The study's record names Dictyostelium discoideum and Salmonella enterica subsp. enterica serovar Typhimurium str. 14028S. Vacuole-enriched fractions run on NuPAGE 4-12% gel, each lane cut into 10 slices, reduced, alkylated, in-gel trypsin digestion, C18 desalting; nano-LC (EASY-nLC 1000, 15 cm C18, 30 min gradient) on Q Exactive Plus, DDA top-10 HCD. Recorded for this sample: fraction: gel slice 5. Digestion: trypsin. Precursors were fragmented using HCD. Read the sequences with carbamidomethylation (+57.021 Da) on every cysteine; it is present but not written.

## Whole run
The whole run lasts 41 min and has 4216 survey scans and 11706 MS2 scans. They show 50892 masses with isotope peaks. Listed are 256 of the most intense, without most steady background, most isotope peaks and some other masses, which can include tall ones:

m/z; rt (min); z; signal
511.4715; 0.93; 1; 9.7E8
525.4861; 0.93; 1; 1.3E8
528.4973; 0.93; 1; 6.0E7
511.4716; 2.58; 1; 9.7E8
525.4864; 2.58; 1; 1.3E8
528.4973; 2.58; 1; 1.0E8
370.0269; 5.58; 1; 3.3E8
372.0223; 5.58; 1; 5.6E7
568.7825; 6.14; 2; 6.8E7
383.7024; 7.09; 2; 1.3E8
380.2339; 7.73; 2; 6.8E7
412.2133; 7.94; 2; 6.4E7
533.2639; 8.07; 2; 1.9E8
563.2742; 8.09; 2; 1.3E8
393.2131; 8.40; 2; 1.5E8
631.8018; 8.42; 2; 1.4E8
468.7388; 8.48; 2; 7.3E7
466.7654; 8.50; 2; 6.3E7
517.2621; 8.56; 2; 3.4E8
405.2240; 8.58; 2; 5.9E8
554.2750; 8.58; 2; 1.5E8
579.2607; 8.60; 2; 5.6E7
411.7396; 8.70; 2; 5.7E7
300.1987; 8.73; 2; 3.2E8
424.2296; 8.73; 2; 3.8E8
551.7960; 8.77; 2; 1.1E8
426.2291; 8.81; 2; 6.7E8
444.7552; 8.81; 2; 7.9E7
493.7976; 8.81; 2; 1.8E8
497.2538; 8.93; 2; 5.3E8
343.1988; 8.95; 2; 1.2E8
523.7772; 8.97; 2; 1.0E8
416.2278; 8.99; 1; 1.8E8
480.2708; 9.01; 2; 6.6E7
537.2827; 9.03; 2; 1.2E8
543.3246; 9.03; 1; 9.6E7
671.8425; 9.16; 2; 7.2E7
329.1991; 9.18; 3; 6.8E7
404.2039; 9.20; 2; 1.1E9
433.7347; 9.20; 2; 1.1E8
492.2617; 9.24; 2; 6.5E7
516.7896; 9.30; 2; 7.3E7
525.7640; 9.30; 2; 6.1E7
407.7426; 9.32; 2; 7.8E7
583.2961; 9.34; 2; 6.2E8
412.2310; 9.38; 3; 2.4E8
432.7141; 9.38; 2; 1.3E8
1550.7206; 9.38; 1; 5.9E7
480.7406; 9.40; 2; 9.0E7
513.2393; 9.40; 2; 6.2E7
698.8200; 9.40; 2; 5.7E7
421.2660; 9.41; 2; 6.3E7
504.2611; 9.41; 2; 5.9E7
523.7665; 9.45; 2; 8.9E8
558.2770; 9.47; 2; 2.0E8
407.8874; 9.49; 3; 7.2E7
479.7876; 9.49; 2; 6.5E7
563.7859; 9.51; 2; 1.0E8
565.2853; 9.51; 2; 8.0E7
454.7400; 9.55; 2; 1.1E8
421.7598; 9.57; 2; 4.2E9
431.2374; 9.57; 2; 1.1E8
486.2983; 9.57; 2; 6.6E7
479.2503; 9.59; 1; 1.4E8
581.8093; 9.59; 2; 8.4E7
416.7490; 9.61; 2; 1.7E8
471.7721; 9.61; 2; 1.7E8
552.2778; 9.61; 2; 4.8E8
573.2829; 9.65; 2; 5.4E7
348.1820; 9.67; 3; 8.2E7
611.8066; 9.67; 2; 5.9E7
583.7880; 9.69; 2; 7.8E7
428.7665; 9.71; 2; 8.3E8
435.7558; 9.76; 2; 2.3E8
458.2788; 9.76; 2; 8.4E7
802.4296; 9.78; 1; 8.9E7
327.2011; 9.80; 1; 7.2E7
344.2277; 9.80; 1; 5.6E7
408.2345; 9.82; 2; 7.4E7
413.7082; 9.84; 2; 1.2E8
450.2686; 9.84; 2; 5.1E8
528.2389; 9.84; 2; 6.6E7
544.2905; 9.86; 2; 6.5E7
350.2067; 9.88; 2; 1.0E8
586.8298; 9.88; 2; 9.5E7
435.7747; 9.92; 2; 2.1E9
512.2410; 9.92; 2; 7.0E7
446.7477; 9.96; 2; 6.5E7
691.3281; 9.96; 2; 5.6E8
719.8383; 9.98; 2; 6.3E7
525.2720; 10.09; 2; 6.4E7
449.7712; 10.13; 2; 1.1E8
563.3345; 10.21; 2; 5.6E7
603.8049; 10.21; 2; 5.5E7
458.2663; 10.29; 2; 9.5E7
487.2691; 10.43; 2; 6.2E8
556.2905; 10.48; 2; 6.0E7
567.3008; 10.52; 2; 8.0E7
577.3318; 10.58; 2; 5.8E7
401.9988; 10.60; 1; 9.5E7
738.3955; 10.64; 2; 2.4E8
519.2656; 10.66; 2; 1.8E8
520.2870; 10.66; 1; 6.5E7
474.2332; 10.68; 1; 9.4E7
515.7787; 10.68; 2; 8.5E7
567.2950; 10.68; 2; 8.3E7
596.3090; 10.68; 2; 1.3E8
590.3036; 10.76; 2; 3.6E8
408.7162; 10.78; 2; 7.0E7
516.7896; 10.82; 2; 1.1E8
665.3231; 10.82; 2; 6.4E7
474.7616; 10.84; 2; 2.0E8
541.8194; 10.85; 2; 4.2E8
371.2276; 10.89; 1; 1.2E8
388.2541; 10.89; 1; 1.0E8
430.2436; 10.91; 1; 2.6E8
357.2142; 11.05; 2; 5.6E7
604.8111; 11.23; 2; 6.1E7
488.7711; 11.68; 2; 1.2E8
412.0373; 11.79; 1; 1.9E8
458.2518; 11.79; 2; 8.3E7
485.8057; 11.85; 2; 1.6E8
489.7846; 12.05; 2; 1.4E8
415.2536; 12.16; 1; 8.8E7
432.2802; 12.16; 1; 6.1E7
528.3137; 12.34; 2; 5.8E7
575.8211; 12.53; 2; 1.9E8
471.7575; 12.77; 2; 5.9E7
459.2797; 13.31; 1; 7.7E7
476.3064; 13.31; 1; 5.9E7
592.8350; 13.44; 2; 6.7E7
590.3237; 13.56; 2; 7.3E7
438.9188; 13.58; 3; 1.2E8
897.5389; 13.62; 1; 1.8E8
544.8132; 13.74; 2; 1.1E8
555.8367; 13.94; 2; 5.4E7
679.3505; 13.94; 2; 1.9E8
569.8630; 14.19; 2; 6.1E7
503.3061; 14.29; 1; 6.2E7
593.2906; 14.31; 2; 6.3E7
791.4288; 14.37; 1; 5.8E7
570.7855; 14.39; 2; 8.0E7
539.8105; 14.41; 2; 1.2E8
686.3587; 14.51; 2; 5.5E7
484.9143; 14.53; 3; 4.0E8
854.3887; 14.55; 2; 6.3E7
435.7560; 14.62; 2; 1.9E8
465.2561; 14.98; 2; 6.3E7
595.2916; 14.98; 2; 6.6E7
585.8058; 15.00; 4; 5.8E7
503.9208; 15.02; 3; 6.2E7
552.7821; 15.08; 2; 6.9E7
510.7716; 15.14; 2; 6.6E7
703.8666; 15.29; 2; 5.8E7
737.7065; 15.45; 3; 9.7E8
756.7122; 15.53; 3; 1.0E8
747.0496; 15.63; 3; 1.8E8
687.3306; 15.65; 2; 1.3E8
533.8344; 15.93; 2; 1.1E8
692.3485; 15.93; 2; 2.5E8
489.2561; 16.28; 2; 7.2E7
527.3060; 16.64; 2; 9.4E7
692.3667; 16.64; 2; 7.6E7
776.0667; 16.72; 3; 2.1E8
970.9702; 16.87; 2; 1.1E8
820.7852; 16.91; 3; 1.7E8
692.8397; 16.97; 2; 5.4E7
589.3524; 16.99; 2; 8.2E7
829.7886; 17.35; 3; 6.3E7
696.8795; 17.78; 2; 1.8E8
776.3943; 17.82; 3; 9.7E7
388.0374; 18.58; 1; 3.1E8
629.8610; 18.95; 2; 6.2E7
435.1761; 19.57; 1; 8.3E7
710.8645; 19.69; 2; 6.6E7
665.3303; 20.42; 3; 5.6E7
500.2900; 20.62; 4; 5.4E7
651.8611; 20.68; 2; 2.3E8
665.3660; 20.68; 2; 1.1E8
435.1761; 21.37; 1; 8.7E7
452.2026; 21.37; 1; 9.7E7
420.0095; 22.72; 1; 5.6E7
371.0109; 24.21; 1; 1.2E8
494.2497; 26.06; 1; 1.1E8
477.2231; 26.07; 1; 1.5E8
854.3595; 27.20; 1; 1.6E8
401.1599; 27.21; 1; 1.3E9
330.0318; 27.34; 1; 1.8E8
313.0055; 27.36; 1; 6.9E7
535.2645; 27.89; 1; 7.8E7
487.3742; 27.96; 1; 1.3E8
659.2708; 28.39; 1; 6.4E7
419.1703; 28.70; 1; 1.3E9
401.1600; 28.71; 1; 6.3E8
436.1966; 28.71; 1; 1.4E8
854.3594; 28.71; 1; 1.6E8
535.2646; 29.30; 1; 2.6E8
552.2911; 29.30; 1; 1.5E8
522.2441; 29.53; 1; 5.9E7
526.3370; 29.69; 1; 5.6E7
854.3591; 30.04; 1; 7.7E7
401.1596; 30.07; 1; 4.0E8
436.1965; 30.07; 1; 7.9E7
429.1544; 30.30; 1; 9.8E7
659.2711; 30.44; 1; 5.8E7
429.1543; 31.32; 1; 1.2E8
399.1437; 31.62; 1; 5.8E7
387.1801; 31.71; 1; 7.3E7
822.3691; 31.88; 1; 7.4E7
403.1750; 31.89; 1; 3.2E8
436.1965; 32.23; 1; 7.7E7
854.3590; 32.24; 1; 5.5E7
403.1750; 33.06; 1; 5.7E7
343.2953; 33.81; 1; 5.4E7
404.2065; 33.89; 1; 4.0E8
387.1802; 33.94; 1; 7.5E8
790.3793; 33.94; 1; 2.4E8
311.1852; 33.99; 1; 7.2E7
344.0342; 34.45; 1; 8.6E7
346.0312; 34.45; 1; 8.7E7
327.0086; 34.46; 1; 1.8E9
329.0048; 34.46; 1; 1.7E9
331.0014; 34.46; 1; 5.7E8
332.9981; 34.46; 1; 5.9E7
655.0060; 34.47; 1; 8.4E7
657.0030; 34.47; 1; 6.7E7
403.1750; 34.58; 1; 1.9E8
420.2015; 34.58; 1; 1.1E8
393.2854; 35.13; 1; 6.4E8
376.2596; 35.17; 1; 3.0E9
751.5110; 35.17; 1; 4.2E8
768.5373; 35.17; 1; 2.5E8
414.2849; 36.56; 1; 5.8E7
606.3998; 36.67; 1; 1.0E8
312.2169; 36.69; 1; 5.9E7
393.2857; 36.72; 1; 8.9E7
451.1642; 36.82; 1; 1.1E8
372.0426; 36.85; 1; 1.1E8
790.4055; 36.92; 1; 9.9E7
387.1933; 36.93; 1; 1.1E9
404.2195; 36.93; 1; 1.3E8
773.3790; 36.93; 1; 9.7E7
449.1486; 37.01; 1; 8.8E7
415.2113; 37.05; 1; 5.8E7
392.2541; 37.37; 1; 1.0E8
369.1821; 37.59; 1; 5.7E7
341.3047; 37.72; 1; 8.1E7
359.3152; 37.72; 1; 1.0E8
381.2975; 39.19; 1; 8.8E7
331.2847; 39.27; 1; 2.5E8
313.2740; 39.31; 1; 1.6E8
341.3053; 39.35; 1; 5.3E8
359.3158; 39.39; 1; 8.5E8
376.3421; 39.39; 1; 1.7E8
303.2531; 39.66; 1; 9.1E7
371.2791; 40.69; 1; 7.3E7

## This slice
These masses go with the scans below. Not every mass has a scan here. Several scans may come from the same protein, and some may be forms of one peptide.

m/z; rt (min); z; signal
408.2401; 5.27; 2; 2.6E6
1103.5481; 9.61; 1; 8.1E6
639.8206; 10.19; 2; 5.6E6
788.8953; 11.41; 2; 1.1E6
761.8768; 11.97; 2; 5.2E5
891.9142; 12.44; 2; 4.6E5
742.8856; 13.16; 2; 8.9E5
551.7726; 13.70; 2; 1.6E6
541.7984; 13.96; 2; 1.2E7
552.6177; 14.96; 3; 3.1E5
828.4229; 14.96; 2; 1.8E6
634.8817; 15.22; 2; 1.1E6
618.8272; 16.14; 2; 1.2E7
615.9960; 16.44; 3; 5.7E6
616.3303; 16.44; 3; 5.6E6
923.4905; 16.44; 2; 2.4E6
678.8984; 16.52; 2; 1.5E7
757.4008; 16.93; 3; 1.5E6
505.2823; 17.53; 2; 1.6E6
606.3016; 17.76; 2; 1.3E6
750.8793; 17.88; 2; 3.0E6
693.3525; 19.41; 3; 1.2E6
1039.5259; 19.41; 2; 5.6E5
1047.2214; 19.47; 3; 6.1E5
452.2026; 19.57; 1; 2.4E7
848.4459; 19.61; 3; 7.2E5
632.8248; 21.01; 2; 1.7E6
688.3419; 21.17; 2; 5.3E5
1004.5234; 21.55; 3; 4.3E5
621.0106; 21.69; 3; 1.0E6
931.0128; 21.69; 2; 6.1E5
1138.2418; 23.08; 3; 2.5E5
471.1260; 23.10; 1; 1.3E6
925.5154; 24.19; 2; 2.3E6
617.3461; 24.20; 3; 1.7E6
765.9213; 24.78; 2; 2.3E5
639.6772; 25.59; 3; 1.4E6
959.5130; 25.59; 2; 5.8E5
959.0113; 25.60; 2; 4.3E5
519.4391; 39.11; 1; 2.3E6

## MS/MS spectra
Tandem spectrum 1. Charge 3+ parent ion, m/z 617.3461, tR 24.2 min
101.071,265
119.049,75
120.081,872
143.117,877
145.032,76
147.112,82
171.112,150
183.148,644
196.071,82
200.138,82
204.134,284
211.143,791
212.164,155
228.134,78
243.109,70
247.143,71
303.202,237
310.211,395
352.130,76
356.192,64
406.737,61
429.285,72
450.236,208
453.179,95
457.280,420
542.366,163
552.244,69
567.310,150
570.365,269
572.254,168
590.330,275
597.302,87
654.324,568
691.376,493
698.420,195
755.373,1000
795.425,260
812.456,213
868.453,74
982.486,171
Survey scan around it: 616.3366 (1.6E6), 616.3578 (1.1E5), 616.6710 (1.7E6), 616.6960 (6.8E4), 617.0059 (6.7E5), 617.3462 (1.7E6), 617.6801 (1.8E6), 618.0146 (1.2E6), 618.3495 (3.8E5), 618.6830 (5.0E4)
Proposed peptide: GIPLVFLQNITGFM[+15.9949]VGK
Confidence: almost certain
Close rivals: none found
Explained peaks:
- Q immonium, 101.071
- F immonium, 120.081
- a2, 143.117
- y1, 147.112
- b2, 171.112
- internal IP-CO, 183.148
- internal NI-CO, 200.138
- y2, 204.134
- internal IP, 211.143
- internal NI, 228.134
- internal QN, 243.109
- internal VF, 247.143
- y3, 303.202
- internal PLV, 310.211
- internal GFM[+15.9949], 352.130
- internal LQN, 356.192
- y4, 450.236
- internal TGFM[+15.9949], 453.179
- internal PLVF, 457.280
- internal PLVFL, 570.365
- y6-CH4SO, 590.330
- y5, 597.302
- y6, 654.324
- y7-CH4SO, 691.376
- internal PLVFLQ, 698.420
- y7, 755.373
- y8, 868.453
- y9, 982.486

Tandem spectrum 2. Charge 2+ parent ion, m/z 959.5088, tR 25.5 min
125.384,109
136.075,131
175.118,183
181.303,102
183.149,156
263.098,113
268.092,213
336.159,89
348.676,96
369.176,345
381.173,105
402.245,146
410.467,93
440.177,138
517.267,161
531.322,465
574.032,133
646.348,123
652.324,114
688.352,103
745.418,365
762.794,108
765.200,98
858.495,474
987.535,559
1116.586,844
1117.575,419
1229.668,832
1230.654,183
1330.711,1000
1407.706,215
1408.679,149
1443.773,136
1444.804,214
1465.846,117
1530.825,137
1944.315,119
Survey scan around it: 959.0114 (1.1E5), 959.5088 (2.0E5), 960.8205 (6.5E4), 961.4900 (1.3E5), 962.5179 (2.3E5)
Proposed peptide: EGLSSLTLEELVDAAITR selected as M+1
Confidence: highly likely
Close rivals: none found
Explained peaks:
- y1, 175.118
- b4-H2O, 369.176
- y5, 531.322
- y6, 646.348
- b7, 688.352
- y7, 745.418
- y8, 858.495
- y9, 987.535
- y10, 1116.586
- y11, 1229.668
- y12, 1330.711
- y14, 1530.825

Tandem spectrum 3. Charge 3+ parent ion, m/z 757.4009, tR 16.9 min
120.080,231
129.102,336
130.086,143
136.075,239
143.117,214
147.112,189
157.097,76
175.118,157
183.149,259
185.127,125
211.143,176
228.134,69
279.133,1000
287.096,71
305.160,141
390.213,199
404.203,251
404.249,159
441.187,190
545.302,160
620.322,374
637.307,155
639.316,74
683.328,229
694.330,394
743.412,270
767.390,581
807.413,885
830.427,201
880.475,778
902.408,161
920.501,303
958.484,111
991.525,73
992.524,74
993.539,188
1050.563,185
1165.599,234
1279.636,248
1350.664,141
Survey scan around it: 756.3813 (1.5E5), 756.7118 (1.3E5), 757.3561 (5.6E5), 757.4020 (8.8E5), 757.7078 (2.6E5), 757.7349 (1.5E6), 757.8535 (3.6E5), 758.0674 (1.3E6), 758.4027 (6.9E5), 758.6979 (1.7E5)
Proposed peptide: VHGM[+15.9949]PVGIIANN[+0.9840]GILFSESAVK
Confidence: highly likely
Close rivals: none found
Explained peaks:
- F immonium, 120.080
- y1-H2O, 129.102
- y1-NH3, 130.086
- y1, 147.112
- internal VG, 157.097
- internal IA, 185.127
- internal NN[+0.9840]G, 287.096
- b8²⁺, 404.203
- y4, 404.249
- b4, 441.187
- y6, 620.322
- b6, 637.307
- b13²⁺, 639.316
- b7, 694.330
- b8-CH4SO, 743.412
- y7, 767.390
- b8, 807.413
- y8, 880.475
- b9, 920.501
- b10, 991.525
- b10+i, 992.524
- y9, 993.539
- y10, 1050.563
- y11, 1165.599
- y12, 1279.636
- y13, 1350.664

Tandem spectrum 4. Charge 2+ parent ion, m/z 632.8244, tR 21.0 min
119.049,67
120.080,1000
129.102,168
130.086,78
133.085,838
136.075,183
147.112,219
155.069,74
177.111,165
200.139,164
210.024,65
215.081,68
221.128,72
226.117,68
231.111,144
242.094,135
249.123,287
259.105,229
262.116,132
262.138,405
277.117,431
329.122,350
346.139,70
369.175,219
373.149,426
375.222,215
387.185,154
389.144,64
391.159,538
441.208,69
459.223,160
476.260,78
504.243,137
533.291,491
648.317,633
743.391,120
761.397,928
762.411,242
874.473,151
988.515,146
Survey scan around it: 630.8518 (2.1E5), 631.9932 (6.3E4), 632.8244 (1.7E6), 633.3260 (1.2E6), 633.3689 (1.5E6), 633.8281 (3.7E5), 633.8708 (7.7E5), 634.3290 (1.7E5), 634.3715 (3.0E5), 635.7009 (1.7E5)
Proposed peptide: [+27.9949]-TFNILDGTIDK
Confidence: more likely than not
Close rivals: T[+27.9949]FNILDGTIDK (less likely)
Explained peaks (first sequence):
- F immonium, 120.080
- y1-H2O, 129.102
- y1-NH3, 130.086
- y1, 147.112
- a2, 249.123
- b2-H2O, 259.105
- internal FN, 262.116
- y2, 262.138
- b2, 277.117
- b3-H2O, 373.149
- y3, 375.222
- internal LDGT, 387.185
- b3, 391.159
- b4, 504.243
- y5, 533.291
- y6, 648.317
- y7-H2O, 743.391
- y7, 761.397

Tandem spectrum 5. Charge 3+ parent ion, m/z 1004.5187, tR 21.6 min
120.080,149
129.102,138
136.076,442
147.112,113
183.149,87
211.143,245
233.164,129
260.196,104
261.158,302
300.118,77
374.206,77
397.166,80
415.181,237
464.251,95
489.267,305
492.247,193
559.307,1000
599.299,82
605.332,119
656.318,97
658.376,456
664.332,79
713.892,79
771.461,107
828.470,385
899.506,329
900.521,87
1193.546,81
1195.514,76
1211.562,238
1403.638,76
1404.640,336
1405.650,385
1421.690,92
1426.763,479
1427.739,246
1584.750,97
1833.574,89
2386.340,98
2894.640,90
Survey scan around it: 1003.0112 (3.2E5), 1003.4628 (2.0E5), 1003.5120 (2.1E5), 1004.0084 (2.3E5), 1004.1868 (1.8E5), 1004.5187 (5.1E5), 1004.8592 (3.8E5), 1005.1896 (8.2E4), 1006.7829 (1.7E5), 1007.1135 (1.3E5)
Proposed peptide: QPSPVITETEEPLYPTSELAGIVPSDLK selected as M+1
Confidence: highly likely
Close rivals: none found
Explained peaks:
- y1-H2O, 129.102
- Y immonium, 136.076
- y1, 147.112
- internal PL-CO, 183.149
- internal PL, 211.143
- y2, 260.196
- internal PSD, 300.118
- internal PLY, 374.206
- internal PTSE, 415.181
- b5-NH3, 492.247
- y5, 559.307
- internal PTSELA, 599.299
- b6-NH3, 605.332
- y6, 658.376
- y14²⁺, 713.892
- y7, 771.461
- y8, 828.470
- y9, 899.506
- b11-H2O, 1193.546
- b11, 1211.562
- b13, 1421.690
- y14, 1426.763
- b14, 1584.750

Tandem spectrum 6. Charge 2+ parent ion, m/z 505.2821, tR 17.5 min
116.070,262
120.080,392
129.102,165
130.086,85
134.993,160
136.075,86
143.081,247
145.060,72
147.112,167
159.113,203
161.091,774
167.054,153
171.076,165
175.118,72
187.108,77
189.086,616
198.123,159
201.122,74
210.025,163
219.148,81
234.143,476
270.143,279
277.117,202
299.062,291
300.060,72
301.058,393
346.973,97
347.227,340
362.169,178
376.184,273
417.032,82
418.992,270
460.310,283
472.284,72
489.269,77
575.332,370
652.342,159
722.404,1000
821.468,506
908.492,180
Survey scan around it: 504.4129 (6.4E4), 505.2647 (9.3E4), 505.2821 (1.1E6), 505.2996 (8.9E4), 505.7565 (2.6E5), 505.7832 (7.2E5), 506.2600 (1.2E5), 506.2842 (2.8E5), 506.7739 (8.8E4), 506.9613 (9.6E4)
Proposed peptide: TSVFDILSK
Confidence: almost certain
Close rivals: none found
Explained peaks:
- F immonium, 120.080
- y1-H2O, 129.102
- y1-NH3, 130.086
- y1, 147.112
- internal SV-CO, 159.113
- a2, 161.091
- b2-H2O, 171.076
- internal SV, 187.108
- b2, 189.086
- internal LS, 201.122
- y2, 234.143
- b3-H2O, 270.143
- y3, 347.227
- internal VFD, 362.169
- internal FDI, 376.184
- y4, 460.310
- internal FDIL, 489.269
- y5, 575.332
- y6, 722.404
- y7, 821.468

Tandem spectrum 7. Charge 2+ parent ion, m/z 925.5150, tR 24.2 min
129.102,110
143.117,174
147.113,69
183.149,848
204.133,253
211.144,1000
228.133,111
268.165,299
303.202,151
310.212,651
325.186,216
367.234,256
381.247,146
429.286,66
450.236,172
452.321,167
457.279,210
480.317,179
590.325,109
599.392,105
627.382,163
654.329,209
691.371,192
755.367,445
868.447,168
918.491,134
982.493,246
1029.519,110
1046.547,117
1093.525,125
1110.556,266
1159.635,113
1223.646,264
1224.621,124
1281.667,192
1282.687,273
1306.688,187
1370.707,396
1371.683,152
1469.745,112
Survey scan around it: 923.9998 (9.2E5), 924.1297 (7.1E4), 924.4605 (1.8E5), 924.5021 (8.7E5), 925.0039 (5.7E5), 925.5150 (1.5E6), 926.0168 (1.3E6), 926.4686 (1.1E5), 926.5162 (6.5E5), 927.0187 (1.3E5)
Same neutral mass as scan 1, at another charge and at about the same time. Shared peaks include scan 1's y1, y2, y3, y4, y6, y7, y8 and y9.
Proposed peptide: GIPLVFLQNITGFM[+15.9949]VGK
Confidence: almost certain
Close rivals: none found
Explained peaks:
- y1-H2O, 129.102
- a2, 143.117
- y1, 147.113
- internal IP-CO, 183.149
- y2, 204.133
- internal IP, 211.144
- internal NI, 228.133
- b3, 268.165
- y3, 303.202
- internal PLV, 310.212
- b4, 381.247
- y4, 450.236
- a5, 452.321
- internal PLVF, 457.279
- b5, 480.317
- y6-CH4SO, 590.325
- a6, 599.392
- b6, 627.382
- y6, 654.329
- y7-CH4SO, 691.371
- y7, 755.367
- y8, 868.447
- y9, 982.493
- y10-NH3, 1093.525
- y10, 1110.556
- y11-CH4SO, 1159.635
- y11, 1223.646
- y12, 1370.707

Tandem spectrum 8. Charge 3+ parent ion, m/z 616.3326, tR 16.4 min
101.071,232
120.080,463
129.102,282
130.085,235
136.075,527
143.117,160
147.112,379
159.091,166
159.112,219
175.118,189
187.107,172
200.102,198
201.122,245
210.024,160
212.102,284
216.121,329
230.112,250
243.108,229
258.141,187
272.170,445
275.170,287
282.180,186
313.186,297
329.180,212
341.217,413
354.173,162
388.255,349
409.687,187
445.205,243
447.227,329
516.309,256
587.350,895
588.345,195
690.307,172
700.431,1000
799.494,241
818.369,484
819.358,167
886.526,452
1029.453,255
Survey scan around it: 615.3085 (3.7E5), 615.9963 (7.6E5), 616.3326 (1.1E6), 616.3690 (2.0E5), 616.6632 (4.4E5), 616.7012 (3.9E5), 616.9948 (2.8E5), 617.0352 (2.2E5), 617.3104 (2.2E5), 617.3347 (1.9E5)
Proposed peptide: ISVM[+15.9949]GGEQAASVLAQIQK selected as M+1
Confidence: almost certain
Close rivals: none found
Explained peaks:
- Q immonium, 101.071
- y1-H2O, 129.102
- y1-NH3, 130.085
- y1, 147.112
- internal SV-CO, 159.112
- internal SV, 187.107
- internal QA, 200.102
- b2, 201.122
- internal AAS-H2O, 212.102
- internal AAS, 230.112
- y2-NH3, 258.141
- y2, 275.170
- b3-H2O, 282.180
- internal LAQ, 313.186
- internal AASV, 329.180
- y3, 388.255
- b4, 447.227
- y4, 516.309
- y5, 587.350
- b7, 690.307
- y6, 700.431
- y7, 799.494
- b8, 818.369
- y8, 886.526
- b11-H2O, 1029.453

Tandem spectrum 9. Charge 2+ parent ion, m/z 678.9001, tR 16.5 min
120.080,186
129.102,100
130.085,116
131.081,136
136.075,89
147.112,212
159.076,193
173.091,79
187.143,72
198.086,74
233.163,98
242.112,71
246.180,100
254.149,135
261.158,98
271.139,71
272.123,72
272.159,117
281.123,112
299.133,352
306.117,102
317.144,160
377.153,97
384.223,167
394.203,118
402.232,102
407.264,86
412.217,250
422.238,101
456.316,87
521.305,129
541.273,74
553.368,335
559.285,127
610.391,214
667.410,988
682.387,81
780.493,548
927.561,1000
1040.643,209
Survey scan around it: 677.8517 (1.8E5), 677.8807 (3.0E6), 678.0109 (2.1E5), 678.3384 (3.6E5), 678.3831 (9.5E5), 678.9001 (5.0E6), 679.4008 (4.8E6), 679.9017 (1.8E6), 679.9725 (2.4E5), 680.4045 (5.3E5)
Proposed peptide: GTGTIFLGGPPLVK
Confidence: almost certain
Close rivals: none found
Explained peaks:
- F immonium, 120.080
- y1-H2O, 129.102
- y1-NH3, 130.085
- a2, 131.081
- y1, 147.112
- b2, 159.076
- b3-H2O, 198.086
- internal IF-CO, 233.163
- y2, 246.180
- internal GTI-H2O, 254.149
- internal IF, 261.158
- internal GTI, 272.159
- b4-H2O, 299.133
- b4, 317.144
- internal PPLV, 407.264
- b5-H2O, 412.217
- y4, 456.316
- y5, 553.368
- b6-H2O, 559.285
- y6, 610.391
- y7, 667.410
- y8, 780.493
- y9, 927.561
- y10, 1040.643

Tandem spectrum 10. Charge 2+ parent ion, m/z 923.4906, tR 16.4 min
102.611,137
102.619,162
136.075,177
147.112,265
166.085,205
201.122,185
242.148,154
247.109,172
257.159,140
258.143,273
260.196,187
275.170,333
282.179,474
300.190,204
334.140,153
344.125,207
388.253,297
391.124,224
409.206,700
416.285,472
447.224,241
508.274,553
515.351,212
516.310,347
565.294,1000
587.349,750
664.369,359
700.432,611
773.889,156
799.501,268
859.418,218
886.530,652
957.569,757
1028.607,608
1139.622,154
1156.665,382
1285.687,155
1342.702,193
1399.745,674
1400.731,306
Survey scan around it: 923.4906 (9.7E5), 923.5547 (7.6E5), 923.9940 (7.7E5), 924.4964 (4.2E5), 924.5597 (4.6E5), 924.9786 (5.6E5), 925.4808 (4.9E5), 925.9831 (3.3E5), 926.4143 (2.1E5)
Proposed peptide: ISVM[+15.9949]GGEQAASVLAQIQK
Confidence: almost certain
Close rivals: none found
Explained peaks:
- y1, 147.112
- b2, 201.122
- internal QI, 242.148
- internal VM[+15.9949], 247.109
- y2-H2O, 257.159
- y2-NH3, 258.143
- y2, 275.170
- b3-H2O, 282.179
- b3, 300.190
- internal SVM[+15.9949], 334.140
- y3, 388.253
- internal M[+15.9949]GGE, 391.124
- b4, 447.224
- y4, 516.310
- y5, 587.349
- y6, 700.432
- y15²⁺, 773.889
- y7, 799.501
- y8, 886.530
- y9, 957.569
- y10, 1028.607
- y11, 1156.665
- y14, 1399.745

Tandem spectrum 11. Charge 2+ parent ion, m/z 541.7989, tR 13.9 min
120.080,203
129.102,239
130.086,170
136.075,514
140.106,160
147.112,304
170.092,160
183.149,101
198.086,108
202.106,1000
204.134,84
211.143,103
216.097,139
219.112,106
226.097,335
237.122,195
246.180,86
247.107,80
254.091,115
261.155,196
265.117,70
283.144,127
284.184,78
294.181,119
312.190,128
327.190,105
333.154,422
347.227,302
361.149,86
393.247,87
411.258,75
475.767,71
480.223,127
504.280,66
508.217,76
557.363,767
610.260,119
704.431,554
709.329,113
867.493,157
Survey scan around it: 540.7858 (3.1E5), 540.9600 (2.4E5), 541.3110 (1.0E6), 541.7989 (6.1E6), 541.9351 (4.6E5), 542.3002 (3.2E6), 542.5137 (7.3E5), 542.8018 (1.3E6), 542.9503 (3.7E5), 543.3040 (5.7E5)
Proposed peptide: GGTYFPITVK
Confidence: almost certain
Close rivals: none found
Explained peaks:
- F immonium, 120.080
- y1-H2O, 129.102
- y1-NH3, 130.086
- Y immonium, 136.075
- y1, 147.112
- internal PI-CO, 183.149
- b3-H2O, 198.086
- internal PI, 211.143
- b3, 216.097
- internal TY-CO, 237.122
- y2, 246.180
- internal TY-H2O, 247.107
- internal TY, 265.117
- internal PIT-H2O, 294.181
- internal PIT, 312.190
- y3, 347.227
- b4-H2O, 361.149
- internal PITV, 411.258
- y8-H2O²⁺, 475.767
- y9-H2O²⁺, 504.280
- b5-H2O, 508.217
- y5, 557.363
- y6, 704.431
- y7, 867.493

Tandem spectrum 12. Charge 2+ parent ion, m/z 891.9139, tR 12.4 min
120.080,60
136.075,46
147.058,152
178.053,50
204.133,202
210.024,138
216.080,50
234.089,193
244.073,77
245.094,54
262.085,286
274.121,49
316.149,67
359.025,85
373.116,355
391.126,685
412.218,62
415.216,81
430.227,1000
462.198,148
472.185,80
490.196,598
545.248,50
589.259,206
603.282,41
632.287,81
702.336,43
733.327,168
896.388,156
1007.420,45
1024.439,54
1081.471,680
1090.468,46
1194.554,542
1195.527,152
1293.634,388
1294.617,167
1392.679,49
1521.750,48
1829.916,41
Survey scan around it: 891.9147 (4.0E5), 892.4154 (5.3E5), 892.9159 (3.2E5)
Proposed peptide: no reliable match

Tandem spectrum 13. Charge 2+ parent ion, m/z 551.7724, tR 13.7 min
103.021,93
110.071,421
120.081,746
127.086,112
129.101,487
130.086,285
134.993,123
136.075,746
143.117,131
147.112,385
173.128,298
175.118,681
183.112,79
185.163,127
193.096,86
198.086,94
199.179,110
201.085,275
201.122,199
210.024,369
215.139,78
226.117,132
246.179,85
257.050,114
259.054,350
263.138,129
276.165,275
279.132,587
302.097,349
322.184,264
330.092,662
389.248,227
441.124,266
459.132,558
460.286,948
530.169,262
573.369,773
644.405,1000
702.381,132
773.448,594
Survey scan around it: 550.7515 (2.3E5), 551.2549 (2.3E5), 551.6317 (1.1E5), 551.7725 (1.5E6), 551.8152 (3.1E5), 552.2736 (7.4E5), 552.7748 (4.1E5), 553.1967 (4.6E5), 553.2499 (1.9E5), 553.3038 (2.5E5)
Proposed peptide: [+27.9949]-DDAEAIAITR
Confidence: highly likely
Close rivals: none found
Explained peaks:
- y1, 175.118
- internal AE, 201.085
- internal IT, 215.139
- b2, 259.054
- y2, 276.165
- a3, 302.097
- b3, 330.092
- y3, 389.248
- b4-H2O, 441.124
- b4, 459.132
- y4, 460.286
- b5, 530.169
- y5, 573.369
- y6, 644.405
- y7, 773.448

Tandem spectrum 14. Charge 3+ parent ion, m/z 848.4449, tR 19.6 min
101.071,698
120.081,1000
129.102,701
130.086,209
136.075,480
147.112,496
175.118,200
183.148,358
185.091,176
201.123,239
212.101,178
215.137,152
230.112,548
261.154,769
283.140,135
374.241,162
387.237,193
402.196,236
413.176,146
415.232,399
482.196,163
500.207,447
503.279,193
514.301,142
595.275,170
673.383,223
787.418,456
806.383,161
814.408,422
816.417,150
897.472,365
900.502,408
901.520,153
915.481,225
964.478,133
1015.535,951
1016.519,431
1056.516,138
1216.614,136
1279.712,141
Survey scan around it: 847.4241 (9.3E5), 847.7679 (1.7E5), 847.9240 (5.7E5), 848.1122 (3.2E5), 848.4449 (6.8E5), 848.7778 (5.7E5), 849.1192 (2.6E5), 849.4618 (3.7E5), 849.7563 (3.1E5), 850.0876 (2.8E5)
Proposed peptide: ATQTPIGFVPSNNSIDLNGLEINK selected as M+1
Confidence: highly likely
Close rivals: none found
Explained peaks:
- Q immonium, 101.071
- F immonium, 120.081
- y1-H2O, 129.102
- y1-NH3, 130.086
- y1, 147.112
- internal PS, 185.091
- internal SI, 201.123
- internal TQ-H2O, 212.101
- internal TQ, 230.112
- y2, 261.154
- b3-H2O, 283.140
- y3, 374.241
- b4, 402.196
- internal PSNN, 413.176
- internal PIGF, 415.232
- internal PSNNS, 500.207
- y4, 503.279
- internal PIGFV, 514.301
- y6, 673.383
- y7, 787.418
- y15²⁺, 814.408
- b8, 816.417
- b9-H2O, 897.472
- y8, 900.502
- b9, 915.481
- y9, 1015.535

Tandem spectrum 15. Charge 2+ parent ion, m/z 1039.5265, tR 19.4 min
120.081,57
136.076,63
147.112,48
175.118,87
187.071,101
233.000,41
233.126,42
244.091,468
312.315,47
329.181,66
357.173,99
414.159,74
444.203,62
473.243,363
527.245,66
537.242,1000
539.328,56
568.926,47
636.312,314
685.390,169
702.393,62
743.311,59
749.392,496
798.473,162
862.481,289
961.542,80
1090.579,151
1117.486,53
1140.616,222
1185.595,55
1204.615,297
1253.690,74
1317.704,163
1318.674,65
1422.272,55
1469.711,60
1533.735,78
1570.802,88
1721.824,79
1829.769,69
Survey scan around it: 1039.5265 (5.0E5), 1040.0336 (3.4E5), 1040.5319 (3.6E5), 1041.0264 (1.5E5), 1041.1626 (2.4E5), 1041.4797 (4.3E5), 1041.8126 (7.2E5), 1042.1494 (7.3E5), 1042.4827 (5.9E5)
Proposed peptide: DAGLSTSEINEVILVGGM[+15.9949]TR
Confidence: almost certain
Close rivals: none found
Explained peaks:
- y1, 175.118
- b2, 187.071
- b3, 244.091
- a4, 329.181
- b4, 357.173
- b5, 444.203
- y5-CH4SO, 473.243
- b6-H2O, 527.245
- y5, 537.242
- y6, 636.312
- y7-CH4SO, 685.390
- b8-H2O, 743.311
- y7, 749.392
- y8-CH4SO, 798.473
- y8, 862.481
- y9, 961.542
- y10, 1090.579
- b11, 1117.486
- y11, 1204.615
- y12, 1317.704

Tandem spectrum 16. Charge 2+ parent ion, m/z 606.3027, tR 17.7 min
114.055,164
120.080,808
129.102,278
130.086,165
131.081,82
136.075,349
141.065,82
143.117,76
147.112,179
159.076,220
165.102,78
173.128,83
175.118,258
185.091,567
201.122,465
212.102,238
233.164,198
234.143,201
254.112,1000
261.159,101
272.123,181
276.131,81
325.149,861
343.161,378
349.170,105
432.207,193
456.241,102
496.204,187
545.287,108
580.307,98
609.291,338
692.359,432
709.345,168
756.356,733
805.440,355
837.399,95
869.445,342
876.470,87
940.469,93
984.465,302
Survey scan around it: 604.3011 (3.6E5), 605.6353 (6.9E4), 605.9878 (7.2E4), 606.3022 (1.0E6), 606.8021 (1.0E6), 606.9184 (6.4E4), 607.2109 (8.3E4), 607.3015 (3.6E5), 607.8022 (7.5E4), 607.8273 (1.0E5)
Proposed peptide: [+42.0106]-AASAIFLM[+15.9949]DSK
Confidence: almost certain
Close rivals: none found
Explained peaks:
- b1, 114.055
- F immonium, 120.080
- y1-H2O, 129.102
- y1-NH3, 130.086
- internal AS-CO, 131.081
- internal AS-H2O, 141.065
- y1, 147.112
- internal AS, 159.076
- b2, 185.091
- internal IF-CO, 233.164
- y2, 234.143
- b3-H2O, 254.112
- internal IF, 261.159
- b3, 272.123
- b4-H2O, 325.149
- b4, 343.161
- y3, 349.170
- y4-CH4SO, 432.207
- b5, 456.241
- y4, 496.204
- y5-CH4SO, 545.287
- y5, 609.291
- y6-CH4SO, 692.359
- y6, 756.356
- y7-CH4SO, 805.440
- y7, 869.445
- y8, 940.469

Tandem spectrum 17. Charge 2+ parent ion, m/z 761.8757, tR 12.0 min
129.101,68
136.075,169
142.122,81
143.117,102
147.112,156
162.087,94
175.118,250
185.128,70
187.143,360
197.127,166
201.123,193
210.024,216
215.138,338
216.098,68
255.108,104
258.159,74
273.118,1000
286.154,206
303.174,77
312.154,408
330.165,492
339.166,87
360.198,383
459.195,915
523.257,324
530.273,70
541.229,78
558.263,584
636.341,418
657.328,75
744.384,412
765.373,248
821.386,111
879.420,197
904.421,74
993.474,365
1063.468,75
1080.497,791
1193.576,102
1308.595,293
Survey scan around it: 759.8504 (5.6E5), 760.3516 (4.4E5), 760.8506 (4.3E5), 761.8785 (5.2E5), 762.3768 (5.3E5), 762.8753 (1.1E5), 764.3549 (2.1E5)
Proposed peptide: LTDLSNNELYGGAR
Confidence: almost certain
Close rivals: none found
Explained peaks:
- Y immonium, 136.075
- y1, 175.118
- a2, 187.143
- b2-H2O, 197.127
- internal LS, 201.123
- b2, 215.138
- y3-NH3, 286.154
- y3, 303.174
- b3-H2O, 312.154
- b3, 330.165
- y4, 360.198
- y5, 523.257
- b5, 530.273
- y6, 636.341
- y7, 765.373
- y8, 879.420
- y9, 993.474
- y10-NH3, 1063.468
- y10, 1080.497
- y11, 1193.576
- y12, 1308.595

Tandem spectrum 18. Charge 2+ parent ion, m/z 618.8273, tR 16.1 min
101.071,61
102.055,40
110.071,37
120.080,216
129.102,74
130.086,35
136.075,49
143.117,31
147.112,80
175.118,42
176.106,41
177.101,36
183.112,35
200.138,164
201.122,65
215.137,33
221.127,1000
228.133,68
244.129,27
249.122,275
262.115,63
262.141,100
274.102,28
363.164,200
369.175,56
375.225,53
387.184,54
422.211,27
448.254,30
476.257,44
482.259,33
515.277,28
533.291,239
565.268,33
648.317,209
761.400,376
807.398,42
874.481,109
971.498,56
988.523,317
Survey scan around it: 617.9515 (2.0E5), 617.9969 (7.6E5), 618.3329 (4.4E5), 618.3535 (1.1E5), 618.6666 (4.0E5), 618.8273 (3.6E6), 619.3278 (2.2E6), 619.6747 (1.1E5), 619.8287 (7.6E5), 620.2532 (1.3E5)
Proposed peptide: TFNILDGTIDK
Confidence: almost certain
Close rivals: none found
Explained peaks:
- F immonium, 120.080
- y1-H2O, 129.102
- y1-NH3, 130.086
- y1, 147.112
- internal NI-CO, 200.138
- internal TI, 215.137
- a2, 221.127
- internal NI, 228.133
- y2-H2O, 244.129
- b2, 249.122
- y2, 262.141
- internal DGT, 274.102
- b3, 363.164
- y3, 375.225
- internal LDGT, 387.184
- y5-H2O, 515.277
- y5, 533.291
- y6, 648.317
- y7, 761.400
- y8, 874.481
- y9-NH3, 971.498
- y9, 988.523

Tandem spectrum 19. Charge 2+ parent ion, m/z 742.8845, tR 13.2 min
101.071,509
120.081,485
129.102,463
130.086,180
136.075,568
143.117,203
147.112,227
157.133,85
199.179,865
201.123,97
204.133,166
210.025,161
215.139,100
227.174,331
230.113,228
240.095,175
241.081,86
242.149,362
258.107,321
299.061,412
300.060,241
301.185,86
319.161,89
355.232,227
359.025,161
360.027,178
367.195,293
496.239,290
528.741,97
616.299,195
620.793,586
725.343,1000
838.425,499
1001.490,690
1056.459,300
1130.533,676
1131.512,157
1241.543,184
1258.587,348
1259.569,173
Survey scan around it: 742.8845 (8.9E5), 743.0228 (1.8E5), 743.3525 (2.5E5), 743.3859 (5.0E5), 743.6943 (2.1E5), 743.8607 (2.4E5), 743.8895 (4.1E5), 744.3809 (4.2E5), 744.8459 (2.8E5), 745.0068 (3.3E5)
Proposed peptide: ILQEYITQEGYK
Confidence: almost certain
Close rivals: none found
Explained peaks:
- Q immonium, 101.071
- y1-H2O, 129.102
- y1-NH3, 130.086
- Y immonium, 136.075
- y1, 147.112
- a2, 199.179
- internal IT, 215.139
- b2, 227.174
- internal TQ, 230.113
- internal QE-H2O, 240.095
- internal LQ, 242.149
- internal QE, 258.107
- b3, 355.232
- y3, 367.195
- y4, 496.239
- y10-H2O²⁺, 620.793
- y6, 725.343
- y7, 838.425
- y8, 1001.490
- y9, 1130.533
- y10, 1258.587

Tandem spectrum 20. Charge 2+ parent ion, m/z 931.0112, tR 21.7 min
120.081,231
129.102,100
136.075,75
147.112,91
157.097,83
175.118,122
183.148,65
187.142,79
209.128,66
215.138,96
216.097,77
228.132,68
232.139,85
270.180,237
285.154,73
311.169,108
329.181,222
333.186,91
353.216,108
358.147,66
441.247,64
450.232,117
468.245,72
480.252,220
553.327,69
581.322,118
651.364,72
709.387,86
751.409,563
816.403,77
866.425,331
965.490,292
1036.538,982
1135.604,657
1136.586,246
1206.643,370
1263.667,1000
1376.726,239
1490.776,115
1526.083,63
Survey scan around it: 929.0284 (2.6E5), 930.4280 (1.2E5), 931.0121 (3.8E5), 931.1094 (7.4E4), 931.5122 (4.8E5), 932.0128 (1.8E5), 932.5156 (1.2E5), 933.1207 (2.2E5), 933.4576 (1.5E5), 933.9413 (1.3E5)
Proposed peptide: GVLTNLGAVAVDTGIFTGR
Confidence: almost certain
Close rivals: none found
Explained peaks:
- F immonium, 120.081
- a2, 129.102
- b2, 157.097
- y1, 175.118
- internal LT-CO, 187.142
- internal LT, 215.138
- internal TN, 216.097
- internal NL, 228.132
- y2, 232.139
- b3, 270.180
- internal NLG, 285.154
- internal LTN-H2O, 311.169
- internal LTN, 329.181
- y3, 333.186
- b4-H2O, 353.216
- b5-NH3, 468.245
- y4, 480.252
- b6-NH3, 581.322
- b8-NH3, 709.387
- y7, 751.409
- y8, 866.425
- y9, 965.490
- y10, 1036.538
- y11, 1135.604
- y12, 1206.643
- y13, 1263.667
- y14, 1376.726
- y15, 1490.776

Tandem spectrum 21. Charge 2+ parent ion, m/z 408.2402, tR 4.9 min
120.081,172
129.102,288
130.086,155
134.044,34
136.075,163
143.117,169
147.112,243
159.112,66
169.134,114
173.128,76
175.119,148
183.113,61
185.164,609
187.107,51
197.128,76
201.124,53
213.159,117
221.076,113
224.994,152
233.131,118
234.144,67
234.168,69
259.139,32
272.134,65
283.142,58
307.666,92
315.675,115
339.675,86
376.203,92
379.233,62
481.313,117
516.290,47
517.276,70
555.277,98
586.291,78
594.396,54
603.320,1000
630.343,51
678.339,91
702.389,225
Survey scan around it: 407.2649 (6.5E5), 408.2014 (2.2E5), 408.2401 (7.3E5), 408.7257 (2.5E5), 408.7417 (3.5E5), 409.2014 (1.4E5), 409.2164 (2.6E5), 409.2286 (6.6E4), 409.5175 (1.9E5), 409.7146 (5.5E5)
Proposed peptide: IVSNLNR
Confidence: more likely than not
Close rivals: none found
Explained peaks:
- internal VS-CO, 159.112
- y1, 175.119
- a2, 185.164
- internal VS, 187.107
- b2, 213.159
- y2-NH3, 272.134
- y4, 516.290
- y5-NH3, 586.291
- y5, 603.320
- y6, 702.389

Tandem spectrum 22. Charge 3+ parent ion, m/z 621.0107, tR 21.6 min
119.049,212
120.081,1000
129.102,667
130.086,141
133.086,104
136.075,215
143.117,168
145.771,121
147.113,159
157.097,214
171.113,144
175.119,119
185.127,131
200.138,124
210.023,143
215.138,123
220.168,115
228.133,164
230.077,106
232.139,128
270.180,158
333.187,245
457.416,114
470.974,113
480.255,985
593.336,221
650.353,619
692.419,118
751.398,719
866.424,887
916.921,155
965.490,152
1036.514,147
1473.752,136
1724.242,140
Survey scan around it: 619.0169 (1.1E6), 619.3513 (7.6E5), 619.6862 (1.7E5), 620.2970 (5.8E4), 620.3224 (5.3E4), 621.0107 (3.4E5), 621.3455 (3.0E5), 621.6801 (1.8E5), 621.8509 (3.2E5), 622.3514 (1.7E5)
Same neutral mass as scan 20, at another charge and at about the same time. The peaks in common include scan 20's b3, y1, y2, y3, y4, y7, y8 and y9.
Proposed peptide: GVLTNLGAVAVDTGIFTGR
Confidence: almost certain
Close rivals: none found
Explained peaks:
- F immonium, 120.081
- a2, 129.102
- internal LG-CO, 143.117
- b2, 157.097
- internal LG, 171.113
- y1, 175.119
- internal NL-CO, 200.138
- internal LT, 215.138
- internal NL, 228.133
- y2, 232.139
- b3, 270.180
- y3, 333.187
- y4, 480.255
- y5, 593.336
- y6, 650.353
- y7, 751.398
- y8, 866.424
- y9, 965.490
- y15-NH3, 1473.752

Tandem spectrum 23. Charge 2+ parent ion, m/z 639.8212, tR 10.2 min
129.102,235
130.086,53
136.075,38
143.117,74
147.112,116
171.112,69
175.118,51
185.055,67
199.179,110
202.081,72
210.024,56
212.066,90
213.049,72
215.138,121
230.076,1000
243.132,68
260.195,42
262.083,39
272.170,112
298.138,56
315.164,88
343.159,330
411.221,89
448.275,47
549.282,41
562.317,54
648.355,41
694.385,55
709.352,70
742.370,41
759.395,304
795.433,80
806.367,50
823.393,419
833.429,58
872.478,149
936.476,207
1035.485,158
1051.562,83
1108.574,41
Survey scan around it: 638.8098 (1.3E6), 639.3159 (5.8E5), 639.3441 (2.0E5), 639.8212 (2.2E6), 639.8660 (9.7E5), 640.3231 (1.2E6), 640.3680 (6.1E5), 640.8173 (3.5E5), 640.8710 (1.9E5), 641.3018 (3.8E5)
Proposed peptide: DNLINM[+15.9949]NSTLK
Confidence: almost certain
Close rivals: none found
Explained peaks:
- y1-H2O, 129.102
- y1-NH3, 130.086
- y1, 147.112
- a2, 202.081
- b2-H2O, 212.066
- b2-NH3, 213.049
- internal TL, 215.138
- b2, 230.076
- y2, 260.195
- internal NM[+15.9949], 262.083
- a3, 315.164
- b3, 343.159
- y4, 448.275
- y5, 562.317
- y6, 709.352
- y7-CH4SO, 759.395
- y7-NH3, 806.367
- y7, 823.393
- y8-CH4SO, 872.478
- y8, 936.476

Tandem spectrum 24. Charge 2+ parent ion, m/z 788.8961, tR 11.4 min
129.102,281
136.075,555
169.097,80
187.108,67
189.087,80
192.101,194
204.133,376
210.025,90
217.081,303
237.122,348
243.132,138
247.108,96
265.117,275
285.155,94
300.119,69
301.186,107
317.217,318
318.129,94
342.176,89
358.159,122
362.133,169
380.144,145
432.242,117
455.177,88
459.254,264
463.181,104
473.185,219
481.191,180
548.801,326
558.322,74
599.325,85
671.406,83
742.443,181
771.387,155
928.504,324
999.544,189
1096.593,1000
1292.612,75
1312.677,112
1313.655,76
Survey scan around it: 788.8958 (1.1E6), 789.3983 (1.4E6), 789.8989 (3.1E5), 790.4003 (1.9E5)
Proposed peptide: YTDTPAGEALVSAGPK
Confidence: almost certain
Close rivals: none found
Explained peaks:
- y1-H2O, 129.102
- Y immonium, 136.075
- internal PA, 169.097
- internal VS, 187.108
- internal TD-CO, 189.087
- internal TD, 217.081
- a2, 237.122
- b2-H2O, 247.108
- b2, 265.117
- internal TDT-H2O, 300.119
- y3, 301.186
- internal TDT, 318.129
- b3-H2O, 362.133
- b3, 380.144
- y5, 459.254
- b4-H2O, 463.181
- b4, 481.191
- y12²⁺, 548.801
- y6, 558.322
- y13²⁺, 599.325
- y7, 671.406
- y8, 742.443
- y10, 928.504
- y11, 999.544
- y12, 1096.593
- y14, 1312.677

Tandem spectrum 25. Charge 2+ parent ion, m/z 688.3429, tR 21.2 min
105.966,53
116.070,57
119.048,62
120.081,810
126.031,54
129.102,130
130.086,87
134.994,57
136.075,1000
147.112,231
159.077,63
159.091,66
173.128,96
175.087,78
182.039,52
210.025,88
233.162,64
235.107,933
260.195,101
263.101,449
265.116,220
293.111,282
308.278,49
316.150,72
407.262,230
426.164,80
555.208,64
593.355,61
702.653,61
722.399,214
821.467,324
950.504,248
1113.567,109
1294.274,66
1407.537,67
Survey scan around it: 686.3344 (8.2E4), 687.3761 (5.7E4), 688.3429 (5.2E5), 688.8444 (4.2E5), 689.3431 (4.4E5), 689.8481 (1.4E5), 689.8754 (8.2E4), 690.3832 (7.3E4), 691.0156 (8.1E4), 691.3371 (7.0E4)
Proposed peptide: DFYEVESVFLK
Confidence: almost certain
Close rivals: none found
Explained peaks:
- F immonium, 120.081
- y1-H2O, 129.102
- y1-NH3, 130.086
- Y immonium, 136.075
- y1, 147.112
- a2, 235.107
- y2, 260.195
- b2, 263.101
- internal YE-CO, 265.116
- internal YE, 293.111
- internal VES, 316.150
- y3, 407.262
- b3, 426.164
- b4, 555.208
- y5, 593.355
- y6, 722.399
- y7, 821.467
- y8, 950.504
- y9, 1113.567

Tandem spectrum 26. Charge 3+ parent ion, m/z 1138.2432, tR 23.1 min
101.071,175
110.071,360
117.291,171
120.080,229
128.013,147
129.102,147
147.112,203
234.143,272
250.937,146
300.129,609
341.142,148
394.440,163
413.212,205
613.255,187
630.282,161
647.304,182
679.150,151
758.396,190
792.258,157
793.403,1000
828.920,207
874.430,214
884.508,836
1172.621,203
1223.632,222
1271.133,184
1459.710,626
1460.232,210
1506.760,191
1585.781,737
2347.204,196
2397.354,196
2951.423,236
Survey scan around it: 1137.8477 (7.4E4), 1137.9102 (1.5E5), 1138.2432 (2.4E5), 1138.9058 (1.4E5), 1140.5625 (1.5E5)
Proposed peptide: NGQLYAINPEFGFFGVAPGTSASSNPNALAAISK selected as M+2
Confidence: highly likely
Close rivals: none found
Explained peaks:
- Q immonium, 101.071
- F immonium, 120.080
- y1-H2O, 129.102
- y1, 147.112
- y2, 234.143
- b3, 300.129
- internal NPE, 341.142
- b4, 413.212
- b6-NH3, 630.282
- b6, 647.304
- y17²⁺, 793.403
- y18²⁺, 828.920
- b8, 874.430
- y9, 884.508
- y12, 1172.621
- y17, 1585.781

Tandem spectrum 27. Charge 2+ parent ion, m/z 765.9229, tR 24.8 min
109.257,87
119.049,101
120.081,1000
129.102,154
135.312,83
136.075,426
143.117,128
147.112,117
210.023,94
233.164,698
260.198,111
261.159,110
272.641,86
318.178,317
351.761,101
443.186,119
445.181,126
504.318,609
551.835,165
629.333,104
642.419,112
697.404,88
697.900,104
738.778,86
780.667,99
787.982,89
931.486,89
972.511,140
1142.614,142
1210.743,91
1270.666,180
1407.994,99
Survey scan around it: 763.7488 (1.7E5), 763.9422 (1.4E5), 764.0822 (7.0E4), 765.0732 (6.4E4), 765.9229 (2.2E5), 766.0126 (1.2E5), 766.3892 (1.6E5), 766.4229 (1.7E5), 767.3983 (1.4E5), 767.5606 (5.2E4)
Proposed peptide: FLGAGISSFFPFIK
Confidence: highly likely
Close rivals: none found
Explained peaks:
- F immonium, 120.081
- y1-H2O, 129.102
- y1, 147.112
- a2, 233.164
- y2, 260.198
- b2, 261.159
- b3, 318.178
- y4, 504.318
- y8, 972.511
- y10, 1142.614
- y12, 1270.666

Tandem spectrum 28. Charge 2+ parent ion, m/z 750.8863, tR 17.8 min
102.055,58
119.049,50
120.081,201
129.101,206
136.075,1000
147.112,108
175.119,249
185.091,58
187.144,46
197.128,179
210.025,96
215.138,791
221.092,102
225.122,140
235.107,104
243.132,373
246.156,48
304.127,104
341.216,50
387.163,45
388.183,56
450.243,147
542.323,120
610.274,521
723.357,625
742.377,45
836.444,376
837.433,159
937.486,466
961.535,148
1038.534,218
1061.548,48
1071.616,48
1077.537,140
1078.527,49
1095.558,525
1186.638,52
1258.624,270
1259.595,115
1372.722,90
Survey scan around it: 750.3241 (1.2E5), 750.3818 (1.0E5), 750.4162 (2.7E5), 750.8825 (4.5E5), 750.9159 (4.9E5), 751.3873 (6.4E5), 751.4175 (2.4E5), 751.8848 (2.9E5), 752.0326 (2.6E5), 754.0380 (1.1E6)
Proposed peptide: ELYGTTLICGFAR
Confidence: highly likely
Close rivals: none found
Explained peaks:
- a1, 102.055
- F immonium, 120.081
- Y immonium, 136.075
- y1, 175.119
- a2, 215.138
- internal YG, 221.092
- b2-H2O, 225.122
- b2, 243.132
- y2, 246.156
- b3-H2O, 388.183
- y4, 450.243
- y5, 610.274
- y6, 723.357
- y7, 836.444
- y8, 937.486
- y9, 1038.534
- y10-H2O, 1077.537
- y10-NH3, 1078.527
- y10, 1095.558
- y11, 1258.624

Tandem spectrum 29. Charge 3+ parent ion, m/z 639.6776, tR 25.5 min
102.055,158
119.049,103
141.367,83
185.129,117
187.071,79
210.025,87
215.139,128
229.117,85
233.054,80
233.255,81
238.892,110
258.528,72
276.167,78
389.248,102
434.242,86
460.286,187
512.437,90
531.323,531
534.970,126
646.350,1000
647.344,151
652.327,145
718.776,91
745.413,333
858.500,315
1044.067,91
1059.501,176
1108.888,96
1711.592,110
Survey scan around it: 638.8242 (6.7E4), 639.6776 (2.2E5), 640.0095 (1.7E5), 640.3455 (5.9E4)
Proposed peptide: EGLSSLTLEELVDAAITR
Confidence: highly likely
Close rivals: none found
Explained peaks:
- a1, 102.055
- internal AI, 185.129
- b2, 187.071
- internal LT, 215.139
- y2, 276.167
- y3, 389.248
- y4, 460.286
- y5, 531.323
- y6, 646.350
- y7, 745.413
- y8, 858.500

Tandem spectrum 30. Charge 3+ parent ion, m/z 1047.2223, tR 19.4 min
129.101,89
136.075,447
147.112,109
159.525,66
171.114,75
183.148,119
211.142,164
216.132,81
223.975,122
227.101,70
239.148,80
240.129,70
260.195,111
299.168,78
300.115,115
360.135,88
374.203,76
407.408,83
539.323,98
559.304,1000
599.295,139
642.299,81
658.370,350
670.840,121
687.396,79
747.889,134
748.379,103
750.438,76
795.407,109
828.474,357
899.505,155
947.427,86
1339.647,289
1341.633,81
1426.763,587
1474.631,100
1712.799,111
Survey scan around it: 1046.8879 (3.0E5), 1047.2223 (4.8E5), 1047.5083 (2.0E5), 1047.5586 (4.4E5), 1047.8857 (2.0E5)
Proposed peptide: KQPSPVITETEEPLYPTSELAGIVPSDLK selected as M+1
Confidence: highly likely
Close rivals: none found
Explained peaks:
- y1-H2O, 129.101
- Y immonium, 136.075
- y1, 147.112
- internal PL-CO, 183.148
- internal PL, 211.142
- internal EP, 227.101
- b2-H2O, 239.148
- b2-NH3, 240.129
- y2, 260.195
- internal PSD, 300.115
- internal ETE, 360.135
- internal PLY, 374.203
- y5, 559.304
- internal PTSELA, 599.295
- y6, 658.370
- b7, 750.438
- y15²⁺, 795.407
- y8, 828.474
- y9, 899.505
- b12, 1339.647
- y14, 1426.763

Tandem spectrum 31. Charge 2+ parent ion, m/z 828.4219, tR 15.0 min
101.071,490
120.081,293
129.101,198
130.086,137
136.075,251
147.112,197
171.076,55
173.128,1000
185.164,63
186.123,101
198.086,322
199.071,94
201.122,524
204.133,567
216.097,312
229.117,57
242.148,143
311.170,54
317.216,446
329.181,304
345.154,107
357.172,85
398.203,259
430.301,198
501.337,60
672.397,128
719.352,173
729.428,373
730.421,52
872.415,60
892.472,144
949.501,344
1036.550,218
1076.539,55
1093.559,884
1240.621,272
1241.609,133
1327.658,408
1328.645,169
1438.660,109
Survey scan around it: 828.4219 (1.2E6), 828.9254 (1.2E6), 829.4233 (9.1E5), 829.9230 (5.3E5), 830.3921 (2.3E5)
Proposed peptide: SIQSFGSGYGGNALLGK
Confidence: almost certain
Close rivals: none found
Explained peaks:
- Q immonium, 101.071
- F immonium, 120.081
- y1-H2O, 129.101
- y1-NH3, 130.086
- Y immonium, 136.075
- y1, 147.112
- a2, 173.128
- y2-H2O, 186.123
- internal QS-H2O, 198.086
- b2, 201.122
- y2, 204.133
- internal QS, 216.097
- internal IQ, 242.148
- b3-H2O, 311.170
- y3, 317.216
- b3, 329.181
- b4-H2O, 398.203
- y4, 430.301
- y5, 501.337
- y7, 672.397
- y15-H2O²⁺, 719.352
- y8, 729.428
- y10, 949.501
- y12-NH3, 1076.539
- y12, 1093.559
- y13, 1240.621
- y14, 1327.658

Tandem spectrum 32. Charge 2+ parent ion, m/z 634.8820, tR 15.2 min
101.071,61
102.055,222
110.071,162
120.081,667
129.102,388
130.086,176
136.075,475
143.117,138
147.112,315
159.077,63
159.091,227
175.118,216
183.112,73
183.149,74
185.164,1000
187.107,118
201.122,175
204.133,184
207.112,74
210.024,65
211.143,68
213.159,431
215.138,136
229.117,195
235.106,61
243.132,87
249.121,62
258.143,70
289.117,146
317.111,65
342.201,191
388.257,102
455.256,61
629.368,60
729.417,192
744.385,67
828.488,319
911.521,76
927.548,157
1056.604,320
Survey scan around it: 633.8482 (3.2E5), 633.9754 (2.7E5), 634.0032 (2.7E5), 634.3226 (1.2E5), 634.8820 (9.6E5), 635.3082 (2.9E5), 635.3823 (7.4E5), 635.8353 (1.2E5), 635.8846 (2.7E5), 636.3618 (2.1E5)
Proposed peptide: VIEVVNNLLQK
Confidence: almost certain
Close rivals: none found
Explained peaks:
- Q immonium, 101.071
- E immonium, 102.055
- y1-H2O, 129.102
- y1-NH3, 130.086
- y1, 147.112
- a2, 185.164
- internal EV-CO, 201.122
- b2, 213.159
- internal IE-CO, 215.138
- internal EV, 229.117
- internal IE, 243.132
- y2-NH3, 258.143
- b3, 342.201
- y3, 388.257
- internal NNLL, 455.256
- y6, 729.417
- y7, 828.488
- y8, 927.548
- y9, 1056.604

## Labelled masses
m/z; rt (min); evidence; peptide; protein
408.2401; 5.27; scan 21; IVSNLNR (uncertain); mccb, if the peptide is right
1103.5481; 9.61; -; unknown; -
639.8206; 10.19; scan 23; DNLINM[+15.9949]NSTLK; mccb
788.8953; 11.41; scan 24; YTDTPAGEALVSAGPK; pckA
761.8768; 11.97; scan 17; LTDLSNNELYGGAR; dymA
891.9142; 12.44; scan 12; unknown; -
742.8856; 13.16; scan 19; ILQEYITQEGYK; apm1
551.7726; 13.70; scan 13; [+27.9949]-DDAEAIAITR; mccb
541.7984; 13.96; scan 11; GGTYFPITVK; mccb
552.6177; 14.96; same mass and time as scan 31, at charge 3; SIQSFGSGYGGNALLGK; pck2
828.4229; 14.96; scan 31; SIQSFGSGYGGNALLGK; pck2
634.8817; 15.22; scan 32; VIEVVNNLLQK; dymA
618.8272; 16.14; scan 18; TFNILDGTIDK; mccb
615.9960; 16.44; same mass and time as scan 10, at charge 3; ISVM[+15.9949]GGEQAASVLAQIQK; mccb
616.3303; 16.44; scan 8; ISVM[+15.9949]GGEQAASVLAQIQK selected as M+1; mccb
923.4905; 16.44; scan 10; ISVM[+15.9949]GGEQAASVLAQIQK; mccb
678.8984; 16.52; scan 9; GTGTIFLGGPPLVK; mccb
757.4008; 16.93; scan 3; VHGM[+15.9949]PVGIIANN[+0.9840]GILFSESAVK; mccb
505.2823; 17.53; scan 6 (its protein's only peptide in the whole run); TSVFDILSK; eapA (rests on one peptide)
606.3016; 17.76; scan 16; [+42.0106]-AASAIFLM[+15.9949]DSK; apm1
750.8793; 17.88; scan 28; ELYGTTLICGFAR; mccb
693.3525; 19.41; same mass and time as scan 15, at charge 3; DAGLSTSEINEVILVGGM[+15.9949]TR; mhsp70
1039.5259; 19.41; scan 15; DAGLSTSEINEVILVGGM[+15.9949]TR; mhsp70
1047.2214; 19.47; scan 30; KQPSPVITETEEPLYPTSELAGIVPSDLK selected as M+1; mccb
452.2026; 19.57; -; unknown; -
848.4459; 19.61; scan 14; ATQTPIGFVPSNNSIDLNGLEINK selected as M+1; pck2
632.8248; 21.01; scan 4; [+27.9949]-TFNILDGTIDK (site uncertain); mccb
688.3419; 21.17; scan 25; DFYEVESVFLK; abkD
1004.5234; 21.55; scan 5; QPSPVITETEEPLYPTSELAGIVPSDLK selected as M+1; mccb
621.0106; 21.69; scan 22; GVLTNLGAVAVDTGIFTGR; pckA
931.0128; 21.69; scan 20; GVLTNLGAVAVDTGIFTGR; pckA
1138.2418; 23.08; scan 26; NGQLYAINPEFGFFGVAPGTSASSNPNALAAISK selected as M+2; pck2
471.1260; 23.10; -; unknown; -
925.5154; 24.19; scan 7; GIPLVFLQNITGFM[+15.9949]VGK; mccb
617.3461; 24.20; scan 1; GIPLVFLQNITGFM[+15.9949]VGK; mccb
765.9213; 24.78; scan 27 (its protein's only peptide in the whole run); FLGAGISSFFPFIK; Serine aminopeptidase S33 domain-containing protein (Q86I88) (rests on one peptide)
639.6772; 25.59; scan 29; EGLSSLTLEELVDAAITR; Letm1 RBD domain-containing protein (Q54Y17)
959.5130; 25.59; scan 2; EGLSSLTLEELVDAAITR selected as M+1; Letm1 RBD domain-containing protein (Q54Y17)
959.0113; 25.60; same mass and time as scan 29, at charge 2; EGLSSLTLEELVDAAITR; Letm1 RBD domain-containing protein (Q54Y17)
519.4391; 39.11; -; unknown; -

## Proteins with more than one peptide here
- Scans 1, 3, 4, 5, 7, 8, 9, 10, 11, 13, 18, 23, 28 and 30: 11 peptides of Methylcrotonoyl-CoA carboxylase beta chain, mitochondrial (mccb, Q8T2J9). These scans cover residues 50-60, 67-77, 165-174, 258-271, 302-311, 321-349, 372-406, 418-434 and 493-510 of its 588 residues. Scan 21 may belong here too.
- Scans 14, 26 and 31: 3 peptides of Phosphoenolpyruvate carboxykinase [GTP], mitochondrial (pck2, Q869Z4). These scans cover residues 249-265, 341-374 and 580-603 of its 653 residues.
- Scans 16 and 19: 2 peptides of AP-1 complex subunit mu (apm1, Q54HS9). These scans cover residues 2-12 and 129-140 of its 428 residues.
- Scans 17 and 32: 2 peptides of Dynamin-A (dymA, Q94464). These scans cover residues 350-363 and 459-469 of its 853 residues.
- Scans 20, 22 and 24: 2 peptides of Phosphoenolpyruvate carboxykinase (ATP) (pckA, Q8Z216, Salmonella typhi). These scans cover residues 46-64 and 523-538 of its 539 residues.